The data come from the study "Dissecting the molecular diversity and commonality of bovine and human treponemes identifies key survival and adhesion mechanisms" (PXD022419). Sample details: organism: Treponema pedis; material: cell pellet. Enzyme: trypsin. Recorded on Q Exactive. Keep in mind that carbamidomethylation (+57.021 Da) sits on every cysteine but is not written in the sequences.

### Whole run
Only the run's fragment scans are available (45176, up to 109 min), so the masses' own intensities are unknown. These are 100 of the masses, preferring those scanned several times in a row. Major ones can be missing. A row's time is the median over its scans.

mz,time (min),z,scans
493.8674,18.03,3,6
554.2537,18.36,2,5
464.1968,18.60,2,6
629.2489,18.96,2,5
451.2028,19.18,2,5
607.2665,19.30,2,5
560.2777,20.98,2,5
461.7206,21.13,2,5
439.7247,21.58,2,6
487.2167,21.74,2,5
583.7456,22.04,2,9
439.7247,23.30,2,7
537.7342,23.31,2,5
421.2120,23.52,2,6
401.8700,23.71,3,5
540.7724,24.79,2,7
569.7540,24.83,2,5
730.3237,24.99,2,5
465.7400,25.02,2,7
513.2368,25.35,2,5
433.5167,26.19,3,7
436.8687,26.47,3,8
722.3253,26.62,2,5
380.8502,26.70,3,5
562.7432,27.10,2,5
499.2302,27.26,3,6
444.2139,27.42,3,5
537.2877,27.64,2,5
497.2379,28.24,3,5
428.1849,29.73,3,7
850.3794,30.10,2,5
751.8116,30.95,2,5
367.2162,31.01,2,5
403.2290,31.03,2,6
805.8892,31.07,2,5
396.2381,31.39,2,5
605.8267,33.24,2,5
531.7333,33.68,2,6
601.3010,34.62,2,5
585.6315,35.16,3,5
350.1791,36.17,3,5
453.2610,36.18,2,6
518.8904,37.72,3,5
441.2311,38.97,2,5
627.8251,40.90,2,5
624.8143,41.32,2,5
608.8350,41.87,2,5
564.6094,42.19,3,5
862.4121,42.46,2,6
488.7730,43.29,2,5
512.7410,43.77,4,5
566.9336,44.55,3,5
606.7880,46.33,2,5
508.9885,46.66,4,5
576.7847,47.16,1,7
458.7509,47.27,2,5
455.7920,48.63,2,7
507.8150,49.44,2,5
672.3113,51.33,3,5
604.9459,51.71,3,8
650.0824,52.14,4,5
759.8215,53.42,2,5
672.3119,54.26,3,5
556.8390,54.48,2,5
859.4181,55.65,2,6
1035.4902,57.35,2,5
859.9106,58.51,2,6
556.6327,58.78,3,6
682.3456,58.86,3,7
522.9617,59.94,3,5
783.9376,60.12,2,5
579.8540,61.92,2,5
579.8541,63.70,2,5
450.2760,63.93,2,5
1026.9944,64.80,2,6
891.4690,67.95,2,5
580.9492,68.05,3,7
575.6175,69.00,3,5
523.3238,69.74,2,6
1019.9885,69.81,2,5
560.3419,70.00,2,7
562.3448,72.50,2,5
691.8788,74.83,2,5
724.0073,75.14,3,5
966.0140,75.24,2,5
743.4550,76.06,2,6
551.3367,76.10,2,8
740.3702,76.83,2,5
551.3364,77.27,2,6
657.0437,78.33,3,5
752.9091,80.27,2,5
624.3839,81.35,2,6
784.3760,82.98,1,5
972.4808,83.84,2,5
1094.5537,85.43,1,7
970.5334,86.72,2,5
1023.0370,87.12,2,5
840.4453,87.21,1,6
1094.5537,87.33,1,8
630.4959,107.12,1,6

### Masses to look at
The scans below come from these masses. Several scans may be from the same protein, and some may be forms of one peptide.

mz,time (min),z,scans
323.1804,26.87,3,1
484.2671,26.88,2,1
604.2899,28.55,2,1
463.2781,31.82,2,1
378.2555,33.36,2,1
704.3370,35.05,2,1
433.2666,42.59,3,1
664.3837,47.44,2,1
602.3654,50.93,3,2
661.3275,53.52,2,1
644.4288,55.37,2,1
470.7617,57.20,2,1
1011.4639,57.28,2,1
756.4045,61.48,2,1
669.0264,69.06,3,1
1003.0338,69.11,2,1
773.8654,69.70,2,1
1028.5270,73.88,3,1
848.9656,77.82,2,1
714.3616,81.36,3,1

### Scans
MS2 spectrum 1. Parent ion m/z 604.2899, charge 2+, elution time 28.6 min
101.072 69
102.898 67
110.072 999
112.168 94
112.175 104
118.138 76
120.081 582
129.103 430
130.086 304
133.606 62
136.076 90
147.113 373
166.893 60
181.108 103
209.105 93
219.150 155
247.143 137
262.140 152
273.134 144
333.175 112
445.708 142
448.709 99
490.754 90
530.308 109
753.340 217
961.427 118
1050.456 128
Potential peptides: {"VFAHAEGYADK": 0.99}
From: Chaperone protein ClpB (clpB, S6A8C1, Treponema pedis)
Matched peaks: 110.072 (Imm-H); 120.081 (Imm-F); 129.103 (y1-H2O); 147.113 (y1); 130.086 (y1-NH3); 753.340 (y7); 219.150 (a2); 262.140 (y2); 445.708 (y8++); 247.143 (b2); 961.427 (y9); 333.175 (y3); 181.108 (internal AH-CO); 209.105 (internal AH); 136.076 (Imm-Y)

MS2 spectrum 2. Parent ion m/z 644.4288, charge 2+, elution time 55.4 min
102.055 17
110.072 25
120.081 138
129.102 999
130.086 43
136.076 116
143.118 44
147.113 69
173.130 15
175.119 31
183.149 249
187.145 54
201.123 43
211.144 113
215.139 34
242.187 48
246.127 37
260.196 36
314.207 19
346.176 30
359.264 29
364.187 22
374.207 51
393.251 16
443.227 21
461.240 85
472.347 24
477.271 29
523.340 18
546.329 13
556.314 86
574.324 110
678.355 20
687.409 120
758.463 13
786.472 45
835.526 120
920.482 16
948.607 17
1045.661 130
Potential peptides: unassigned
A peptide near this m/z would explain some peaks: IKPIYSLIVLK (2+, m/z 643.93): 147.113 (y1); 242.187 (b2); 260.196 (y2); 359.264 (y3); 472.347 (y4); 835.526 (y7); 948.607 (y8); 1045.661 (y9)

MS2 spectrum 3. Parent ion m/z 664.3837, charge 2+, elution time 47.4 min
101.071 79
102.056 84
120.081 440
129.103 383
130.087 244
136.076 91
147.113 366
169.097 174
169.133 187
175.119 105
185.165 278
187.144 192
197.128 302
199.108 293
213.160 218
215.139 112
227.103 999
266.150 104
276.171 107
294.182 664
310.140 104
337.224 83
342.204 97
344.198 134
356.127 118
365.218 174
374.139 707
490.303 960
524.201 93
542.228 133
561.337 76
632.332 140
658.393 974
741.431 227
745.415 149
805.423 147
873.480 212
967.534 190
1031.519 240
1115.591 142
Potential peptides: {"IVEIQLASVAER": 0.90}
From: Chaperone protein ClpB (clpB, S6A8C1, Treponema pedis)
Matched peaks: 185.165 (a2); 213.160 (b2); 873.480 (y8); 745.415 (y7); 1115.591 (y10); 632.332 (y6); 175.119 (y1); 342.204 (b3); 102.056 (Imm-E); 101.071 (Imm-Q)

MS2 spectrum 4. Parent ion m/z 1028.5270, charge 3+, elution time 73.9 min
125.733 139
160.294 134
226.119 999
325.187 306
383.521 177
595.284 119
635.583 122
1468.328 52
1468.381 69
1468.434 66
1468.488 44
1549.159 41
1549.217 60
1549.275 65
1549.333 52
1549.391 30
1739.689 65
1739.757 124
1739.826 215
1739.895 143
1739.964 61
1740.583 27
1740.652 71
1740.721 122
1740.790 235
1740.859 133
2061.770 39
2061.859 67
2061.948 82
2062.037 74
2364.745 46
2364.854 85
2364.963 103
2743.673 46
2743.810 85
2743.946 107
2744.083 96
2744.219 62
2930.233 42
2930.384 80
Potential peptides: unassigned

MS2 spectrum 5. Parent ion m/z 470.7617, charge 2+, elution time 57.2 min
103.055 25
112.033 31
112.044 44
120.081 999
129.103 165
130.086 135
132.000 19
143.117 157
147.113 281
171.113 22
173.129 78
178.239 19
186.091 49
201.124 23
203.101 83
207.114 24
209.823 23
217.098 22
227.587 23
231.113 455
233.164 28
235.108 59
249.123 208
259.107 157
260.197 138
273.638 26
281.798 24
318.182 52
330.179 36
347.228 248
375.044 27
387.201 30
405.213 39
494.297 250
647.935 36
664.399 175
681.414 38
Potential peptides: {"EFGLFSLK": 0.98}
From: Iron-sulfur cluster-binding protein (TPE_1115, S6A3J3, Treponema pedis)
Matched peaks: 120.081 (Imm-F); 147.113 (y1); 494.297 (y4); 347.228 (y3); 249.123 (a2); 664.399 (y6); 129.103 (y1-H2O); 259.107 (b2-H2O); 143.117 (internal GL-CO); 260.197 (y2); 130.086 (y1-NH3); 173.129 (internal SL-CO); 235.108 (internal FS); 318.182 (internal FGL); 405.213 (internal GLFS); 207.114 (internal FS-CO); 201.124 (internal SL); 171.113 (internal GL); 217.098 (internal FS-H2O)

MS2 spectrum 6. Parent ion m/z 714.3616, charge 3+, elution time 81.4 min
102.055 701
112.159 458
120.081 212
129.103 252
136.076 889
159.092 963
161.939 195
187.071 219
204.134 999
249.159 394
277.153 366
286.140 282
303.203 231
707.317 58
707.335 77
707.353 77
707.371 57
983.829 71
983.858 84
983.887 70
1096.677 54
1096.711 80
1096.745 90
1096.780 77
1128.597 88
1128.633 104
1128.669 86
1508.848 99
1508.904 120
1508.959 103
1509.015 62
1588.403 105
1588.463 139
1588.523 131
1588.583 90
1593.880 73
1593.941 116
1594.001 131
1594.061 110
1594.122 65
Potential peptides: no peptide assigned

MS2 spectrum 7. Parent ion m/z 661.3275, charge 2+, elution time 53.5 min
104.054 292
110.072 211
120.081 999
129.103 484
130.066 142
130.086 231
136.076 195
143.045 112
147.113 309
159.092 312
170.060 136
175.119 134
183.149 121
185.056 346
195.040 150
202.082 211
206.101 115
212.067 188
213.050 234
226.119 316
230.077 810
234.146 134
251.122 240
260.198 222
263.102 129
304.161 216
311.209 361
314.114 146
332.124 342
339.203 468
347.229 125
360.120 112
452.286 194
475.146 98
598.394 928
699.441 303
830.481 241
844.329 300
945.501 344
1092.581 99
Potential peptides: {"DNFDMTPAGIIK": 0.99}
From: S-adenosylmethionine synthase (metK, S6A5A6, Treponema pedis)
Matched peaks: 120.081 (Imm-F); 598.394 (y6); 230.077 (b2); 129.103 (y1-H2O); 339.203 (internal PAGI); 945.501 (y9); 226.119 (internal PAG); 147.113 (y1); 699.441 (y7); 104.054 (Imm-M); 830.481 (y8); 213.050 (b2-NH3); 130.086 (y1-NH3); 260.198 (y2); 202.082 (a2); 452.286 (internal PAGII); 212.067 (b2-H2O); 263.102 (internal FD); 360.120 (b3-NH3); 1092.581 (y10); 475.146 (b4-NH3)

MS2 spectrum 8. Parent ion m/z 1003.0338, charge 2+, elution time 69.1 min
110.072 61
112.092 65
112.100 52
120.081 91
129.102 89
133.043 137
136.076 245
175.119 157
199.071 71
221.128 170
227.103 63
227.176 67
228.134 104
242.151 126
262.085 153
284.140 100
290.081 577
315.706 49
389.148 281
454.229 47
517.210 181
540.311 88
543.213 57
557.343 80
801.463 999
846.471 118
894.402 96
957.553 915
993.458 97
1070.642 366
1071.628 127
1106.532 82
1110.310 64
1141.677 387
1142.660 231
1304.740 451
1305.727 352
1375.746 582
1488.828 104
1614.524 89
Potential peptides: {"CEVQLAYAIGVPFPVSVR": 0.99}
From: S-adenosylmethionine synthase (metK, S6A5A6, Treponema pedis)
Matched peaks: 801.463 (y7); 957.553 (y9); 290.081 (b2); 1304.740 (y12); 1141.677 (y11); 1070.642 (y10); 389.148 (b3); 136.076 (Imm-Y); 517.210 (b4); 175.119 (y1); 262.085 (a2); 133.043 (a1); 242.151 (internal QL); 228.134 (internal VQ); 120.081 (Imm-F); 540.311 (y5-NH3); 557.343 (y5)

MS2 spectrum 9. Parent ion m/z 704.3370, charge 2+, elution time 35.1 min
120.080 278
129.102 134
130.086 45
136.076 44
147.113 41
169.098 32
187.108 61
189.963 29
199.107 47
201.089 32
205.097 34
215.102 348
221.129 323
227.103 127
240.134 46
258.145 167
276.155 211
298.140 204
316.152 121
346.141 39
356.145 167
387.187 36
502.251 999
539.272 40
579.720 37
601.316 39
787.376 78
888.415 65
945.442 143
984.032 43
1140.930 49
Potential peptides: {"VDTFGTGEVPEEK": 0.99}
From: S-adenosylmethionine synthase (metK, S6A5A6, Treponema pedis)
Matched peaks: 502.251 (y4); 215.102 (b2); 120.080 (Imm-F); 276.155 (y2); 298.140 (b3-H2O); 356.145 (internal PEE); 258.145 (y2-H2O); 945.442 (y9); 129.102 (y1-H2O); 227.103 (internal PE); 316.152 (b3); 787.376 (y7); 888.415 (y8); 187.108 (a2); 199.107 (internal PE-CO); 130.086 (y1-NH3); 147.113 (y1); 601.316 (y5); 387.187 (y3-H2O); 205.097 (internal FG)

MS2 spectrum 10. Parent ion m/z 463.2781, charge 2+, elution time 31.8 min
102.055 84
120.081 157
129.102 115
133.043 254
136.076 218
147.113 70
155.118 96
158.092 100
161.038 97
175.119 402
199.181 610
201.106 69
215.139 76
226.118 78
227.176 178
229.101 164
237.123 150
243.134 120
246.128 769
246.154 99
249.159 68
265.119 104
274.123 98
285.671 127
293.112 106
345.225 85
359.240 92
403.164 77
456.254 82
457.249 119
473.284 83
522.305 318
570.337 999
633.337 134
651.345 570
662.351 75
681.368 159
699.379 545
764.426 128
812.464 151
Potential peptides: {"ILEPQAVR": 0.99}
From: Beta-N-acetylhexosaminidase (HMPREF9195_01143, A0AA87NRR7, Treponema medium)
Matched peaks: 570.337 (y5); 199.181 (a2); 699.379 (y6); 175.119 (y1); 227.176 (b2); 681.368 (y6-H2O); 812.464 (y7); 285.671 (y5++); 243.134 (internal LE); 158.092 (y1-NH3); 345.225 (y3); 102.055 (Imm-E); 473.284 (y4); 456.254 (y4-NH3); 226.118 (internal PQ); 215.139 (internal LE-CO)
Probable co-eluting peptide: CLEYIAR (2+, m/z 462.74): 246.154 (y2); 274.123 (b2); 359.240 (y3); 403.164 (b3); 522.305 (y4); 651.345 (y5); 764.426 (y6)

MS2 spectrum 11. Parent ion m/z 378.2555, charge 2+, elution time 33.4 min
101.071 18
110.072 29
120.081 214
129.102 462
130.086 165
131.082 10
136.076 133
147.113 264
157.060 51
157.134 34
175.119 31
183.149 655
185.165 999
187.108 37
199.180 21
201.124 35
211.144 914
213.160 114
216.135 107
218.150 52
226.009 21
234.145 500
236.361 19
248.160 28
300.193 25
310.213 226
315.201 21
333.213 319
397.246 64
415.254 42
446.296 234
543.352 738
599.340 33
Potential peptides: {"LVPLVSK": 0.99}
From: N-acetyltransferase domain-containing protein (TPE_2317, S6A4U5, Treponema pedis)
Matched peaks: 185.165 (a2); 211.144 (internal PL); 543.352 (y5); 183.149 (internal PL-CO); 234.145 (y2); 129.102 (y1-H2O); 333.213 (y3); 147.113 (y1); 446.296 (y4); 310.213 (b3); 130.086 (y1-NH3); 213.160 (b2); 216.135 (y2-H2O); 397.246 (internal PLVS); 187.108 (internal VS); 300.193 (internal LVS); 315.201 (y3-H2O)

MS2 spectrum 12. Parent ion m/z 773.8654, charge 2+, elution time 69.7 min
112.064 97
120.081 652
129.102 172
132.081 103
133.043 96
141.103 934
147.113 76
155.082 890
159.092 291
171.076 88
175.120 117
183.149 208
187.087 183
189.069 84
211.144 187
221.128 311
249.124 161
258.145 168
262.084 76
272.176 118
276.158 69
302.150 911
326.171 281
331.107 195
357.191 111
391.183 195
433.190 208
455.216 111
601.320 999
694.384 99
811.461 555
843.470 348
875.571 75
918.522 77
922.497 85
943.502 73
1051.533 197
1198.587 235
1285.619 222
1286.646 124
Potential peptides: {"CTSFEDLFSAITR": 0.99}
From: Iron-sulfur cluster-binding protein (TPE_1115, S6A3J3, Treponema pedis)
Matched peaks: 120.081 (Imm-F); 1198.587 (y10); 1285.619 (y11); 1051.533 (y9); 331.107 (b3-H2O); 175.120 (y1); 694.384 (y6); 133.043 (a1); 922.497 (y8); 262.084 (b2)

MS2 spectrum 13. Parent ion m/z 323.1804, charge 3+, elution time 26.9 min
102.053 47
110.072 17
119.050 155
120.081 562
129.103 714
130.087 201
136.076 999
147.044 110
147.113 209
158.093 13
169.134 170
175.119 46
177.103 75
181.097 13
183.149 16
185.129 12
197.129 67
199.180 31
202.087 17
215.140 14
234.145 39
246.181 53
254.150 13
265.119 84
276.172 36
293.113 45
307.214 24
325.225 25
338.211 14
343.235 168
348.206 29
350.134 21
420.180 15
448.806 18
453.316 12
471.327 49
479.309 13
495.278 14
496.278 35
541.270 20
Potential peptides: {"YEGFKPVK": 0.99}
From: S-adenosylmethionine synthase (metK, S6A5A6, Treponema pedis)
Matched peaks: 136.076 (Imm-Y); 129.103 (y1-H2O); 120.081 (Imm-F); 147.113 (y1); 130.087 (y1-NH3); 169.134 (internal PV-CO); 343.235 (y3); 265.119 (a2); 197.129 (internal PV); 246.181 (y2); 471.327 (y4); 102.053 (Imm-E); 293.113 (b2); 276.172 (internal FK); 325.225 (y3-H2O); 350.134 (b3); 338.211 (y6++); 453.316 (y4-H2O)

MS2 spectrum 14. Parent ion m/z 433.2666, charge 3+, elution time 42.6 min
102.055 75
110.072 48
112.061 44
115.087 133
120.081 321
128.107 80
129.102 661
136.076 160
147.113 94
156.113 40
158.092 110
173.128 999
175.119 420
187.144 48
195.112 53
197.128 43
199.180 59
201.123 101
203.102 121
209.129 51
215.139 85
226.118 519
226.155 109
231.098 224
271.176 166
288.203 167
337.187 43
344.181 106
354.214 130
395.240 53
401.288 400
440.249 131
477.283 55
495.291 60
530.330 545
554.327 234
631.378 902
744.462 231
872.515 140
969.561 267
Potential peptides: {"SIKPQITEILR": 0.99}
From: Chaperone protein ClpB (clpB, S6A8C1, Treponema pedis)
Matched peaks: 173.128 (a2); 631.378 (y5); 530.330 (y4); 226.118 (internal PQ); 175.119 (y1); 401.288 (y3); 554.327 (b5); 744.462 (y6); 231.098 (internal TE); 288.203 (y2); 271.176 (y2-NH3); 872.515 (y7); 440.249 (b8-H2O++); 354.214 (internal KPQ); 203.102 (internal TE-CO); 158.092 (y1-NH3); 226.155 (internal KP); 344.181 (internal ITE); 201.123 (b2); 215.139 (internal IT); 102.055 (Imm-E); 187.144 (internal IT-CO); 197.128 (internal IT-H2O)

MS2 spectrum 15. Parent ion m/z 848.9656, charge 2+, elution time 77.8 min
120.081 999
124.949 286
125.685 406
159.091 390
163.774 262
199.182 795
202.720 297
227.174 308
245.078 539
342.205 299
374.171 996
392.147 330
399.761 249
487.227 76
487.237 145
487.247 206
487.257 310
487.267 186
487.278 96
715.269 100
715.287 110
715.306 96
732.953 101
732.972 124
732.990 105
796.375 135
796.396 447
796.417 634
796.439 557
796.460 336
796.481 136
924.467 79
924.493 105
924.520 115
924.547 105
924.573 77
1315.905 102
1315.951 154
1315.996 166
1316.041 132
Potential peptides: {"LLDEFAVLPFELYK": 0.60}
From: N-acetyltransferase domain-containing protein (TPE_2317, S6A4U5, Treponema pedis), if the peptide is right
Matched peaks: 120.081 (Imm-F); 374.171 (internal PFE); 199.182 (a2); 796.417 (y6); 392.147 (internal DEF); 487.257 (internal LPFE); 227.174 (b2); 342.205 (b3)

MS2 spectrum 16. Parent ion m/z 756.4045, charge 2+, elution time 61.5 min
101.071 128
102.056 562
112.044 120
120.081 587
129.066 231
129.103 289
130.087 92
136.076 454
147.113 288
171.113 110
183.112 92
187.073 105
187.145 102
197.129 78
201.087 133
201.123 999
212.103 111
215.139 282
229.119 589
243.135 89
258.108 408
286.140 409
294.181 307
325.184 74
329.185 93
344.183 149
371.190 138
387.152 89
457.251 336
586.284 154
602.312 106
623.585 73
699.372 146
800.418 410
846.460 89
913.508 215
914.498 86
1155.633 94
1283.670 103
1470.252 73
Potential peptides: {"VEGAEIITLEYFK": 0.99}
From: Iron-sulfur cluster-binding protein (TPE_1115, S6A3J3, Treponema pedis)
Matched peaks: 201.123 (a2); 229.119 (b2); 120.081 (Imm-F); 102.056 (Imm-E); 136.076 (Imm-Y); 800.418 (y6); 286.140 (b3); 258.108 (internal EGA); 294.181 (y2); 129.103 (y1-H2O); 147.113 (y1); 215.139 (internal IT); 129.066 (internal GA); 913.508 (y7); 586.284 (y4); 344.183 (internal TLE); 699.372 (y5); 371.190 (internal GAEI); 201.087 (internal AE); 101.071 (internal GA-CO); 187.073 (internal EG); 187.145 (internal IT-CO); 1155.633 (y9); 130.087 (y1-NH3); 243.135 (internal EI); 387.152 (internal EGAE); 197.129 (internal IT-H2O)

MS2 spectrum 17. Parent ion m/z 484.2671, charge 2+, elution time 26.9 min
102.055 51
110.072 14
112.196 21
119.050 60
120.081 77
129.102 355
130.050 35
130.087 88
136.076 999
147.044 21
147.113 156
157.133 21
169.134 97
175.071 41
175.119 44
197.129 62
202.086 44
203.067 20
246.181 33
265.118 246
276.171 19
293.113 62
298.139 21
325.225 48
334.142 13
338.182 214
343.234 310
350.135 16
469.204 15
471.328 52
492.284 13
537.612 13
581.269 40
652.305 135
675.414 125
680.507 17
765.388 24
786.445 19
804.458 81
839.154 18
The same neutral mass as scan 13, at another charge and at about the same time. Shared peaks include scan 13's b2, b3, y1, y2, y3 and y4.
Potential peptides: {"YEGFKPVK": 0.99}
From: S-adenosylmethionine synthase (metK, S6A5A6, Treponema pedis)
Matched peaks: 136.076 (Imm-Y); 129.102 (y1-H2O); 343.234 (y3); 265.118 (a2); 147.113 (y1); 675.414 (y6); 169.134 (internal PV-CO); 130.087 (y1-NH3); 804.458 (y7); 120.081 (Imm-F); 293.113 (b2); 197.129 (internal PV); 471.328 (y4); 102.055 (Imm-E); 325.225 (y3-H2O); 246.181 (y2); 276.171 (internal FK); 786.445 (y7-H2O); 350.135 (b3); 334.142 (internal EGF)

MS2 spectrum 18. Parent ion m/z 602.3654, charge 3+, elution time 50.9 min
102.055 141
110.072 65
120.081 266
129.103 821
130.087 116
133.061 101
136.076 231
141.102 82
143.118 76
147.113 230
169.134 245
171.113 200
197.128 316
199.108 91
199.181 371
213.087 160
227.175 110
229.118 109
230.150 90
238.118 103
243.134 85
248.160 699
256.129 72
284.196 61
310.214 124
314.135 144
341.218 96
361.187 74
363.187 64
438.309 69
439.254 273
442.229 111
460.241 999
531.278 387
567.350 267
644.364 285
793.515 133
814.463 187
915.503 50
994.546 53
Potential peptides: {"IIKPVLEPTGLLAPDTK": 0.99}
From: S-adenosylmethionine synthase (metK, S6A5A6, Treponema pedis)
Matched peaks: 460.241 (y4); 129.103 (y1-H2O); 248.160 (y2); 531.278 (y5); 199.181 (a2); 197.128 (internal PV); 644.364 (y6); 439.254 (internal PVLE); 169.134 (b3-H2O++); 147.113 (y1); 171.113 (internal GL); 814.463 (y8); 213.087 (internal PD); 314.135 (internal PDT); 102.055 (Imm-E); 793.515 (b7); 310.214 (internal PVL); 130.087 (y1-NH3); 442.229 (y4-H2O); 227.175 (b2); 238.118 (internal PTG-H2O); 199.108 (internal PT); 230.150 (y2-H2O); 243.134 (internal LE); 143.118 (internal GL-CO); 256.129 (internal PTG); 438.309 (internal IKPV); 363.187 (y3); 284.196 (internal GLL); 994.546 (y10-H2O); 915.503 (y9)

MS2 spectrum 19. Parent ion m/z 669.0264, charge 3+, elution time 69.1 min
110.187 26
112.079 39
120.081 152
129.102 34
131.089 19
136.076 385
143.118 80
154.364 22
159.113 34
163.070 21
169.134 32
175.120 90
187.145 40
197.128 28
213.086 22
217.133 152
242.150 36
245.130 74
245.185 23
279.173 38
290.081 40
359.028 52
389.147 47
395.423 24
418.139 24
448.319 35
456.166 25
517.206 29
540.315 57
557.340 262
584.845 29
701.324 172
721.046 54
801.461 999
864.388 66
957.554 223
Same neutral mass as scan 8, at another charge and at about the same time. Shared peaks include scan 8's b2, b3, b4, y1, y5, y7 and y9.
Potential peptides: {"CEVQLAYAIGVPFPVSVR": 0.99}
From: S-adenosylmethionine synthase (metK, S6A5A6, Treponema pedis)
Matched peaks: 801.461 (y7); 136.076 (Imm-Y); 557.340 (y5); 957.554 (y9); 701.324 (b6); 120.081 (Imm-F); 217.133 (internal PF-CO); 175.120 (y1); 245.130 (internal PF); 864.388 (b7); 540.315 (y5-NH3); 389.147 (b3); 290.081 (b2); 279.173 (y5++); 242.150 (internal QL); 169.134 (internal VP-CO); 517.206 (b4); 197.128 (internal VP)

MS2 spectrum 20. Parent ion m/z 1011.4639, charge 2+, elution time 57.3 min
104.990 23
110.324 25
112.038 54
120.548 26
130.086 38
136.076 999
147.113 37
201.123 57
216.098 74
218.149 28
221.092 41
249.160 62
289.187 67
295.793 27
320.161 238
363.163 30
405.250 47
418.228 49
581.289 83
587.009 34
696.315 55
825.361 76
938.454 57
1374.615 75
Potential peptides: {"VGYISQFECIEDYEAAK": 0.99}
From: N-acetyltransferase domain-containing protein (TPE_2317, S6A4U5, Treponema pedis)
Matched peaks: 136.076 (Imm-Y); 320.161 (b3); 581.289 (y5); 825.361 (y7); 1374.615 (y11); 216.098 (internal SQ); 289.187 (y3); 201.123 (y2-NH3); 938.454 (y8); 696.315 (y6); 418.228 (y4); 221.092 (internal GY); 130.086 (y1-NH3); 147.113 (y1); 363.163 (internal SQF); 218.149 (y2)

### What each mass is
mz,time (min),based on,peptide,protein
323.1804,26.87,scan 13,YEGFKPVK,metK
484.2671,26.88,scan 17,YEGFKPVK,metK
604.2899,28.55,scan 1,VFAHAEGYADK,clpB
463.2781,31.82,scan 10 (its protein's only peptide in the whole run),ILEPQAVR,Beta-N-acetylhexosaminidase (A0AA87NRR7) (rests on one peptide)
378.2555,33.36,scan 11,LVPLVSK,N-acetyltransferase domain-containing protein (S6A4U5)
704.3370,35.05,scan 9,VDTFGTGEVPEEK,metK
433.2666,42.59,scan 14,SIKPQITEILR,clpB
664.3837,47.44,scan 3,IVEIQLASVAER,clpB
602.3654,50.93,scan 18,IIKPVLEPTGLLAPDTK,metK
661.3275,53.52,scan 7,DNFDMTPAGIIK,metK
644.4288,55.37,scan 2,no label,-
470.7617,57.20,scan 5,EFGLFSLK,Iron-sulfur cluster-binding protein (S6A3J3)
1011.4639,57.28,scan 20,VGYISQFECIEDYEAAK,N-acetyltransferase domain-containing protein (S6A4U5)
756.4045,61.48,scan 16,VEGAEIITLEYFK,Iron-sulfur cluster-binding protein (S6A3J3)
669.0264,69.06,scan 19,CEVQLAYAIGVPFPVSVR,metK
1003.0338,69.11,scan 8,CEVQLAYAIGVPFPVSVR,metK
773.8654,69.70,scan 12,CTSFEDLFSAITR,Iron-sulfur cluster-binding protein (S6A3J3)
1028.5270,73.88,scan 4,no label,-
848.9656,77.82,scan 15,LLDEFAVLPFELYK (uncertain),"N-acetyltransferase domain-containing protein (S6A4U5), if the peptide is right"
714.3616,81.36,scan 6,no label,-

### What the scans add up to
- Scans 1, 3 and 14: 3 peptides of Chaperone protein ClpB (clpB, S6A8C1, Treponema pedis). These scans cover residues 90-100, 737-747 and 775-786 of its 859 residues.
- Scans 5, 12 and 16: 3 peptides of Iron-sulfur cluster-binding protein (TPE_1115, S6A3J3, Treponema pedis). These scans cover residues 29-36, 66-78 and 139-151 of its 159 residues.
- Scans 7, 8, 9, 13, 17, 18 and 19: 5 peptides of S-adenosylmethionine synthase (metK, S6A5A6, Treponema pedis). These scans cover residues 227-234, 261-277, 350-380 and 387-398 of its 436 residues.
- Scans 11 and 20: 2 peptides of N-acetyltransferase domain-containing protein (TPE_2317, S6A4U5, Treponema pedis). These scans cover residues 88-104 and 190-196 of its 377 residues. Scan 15 may belong here too.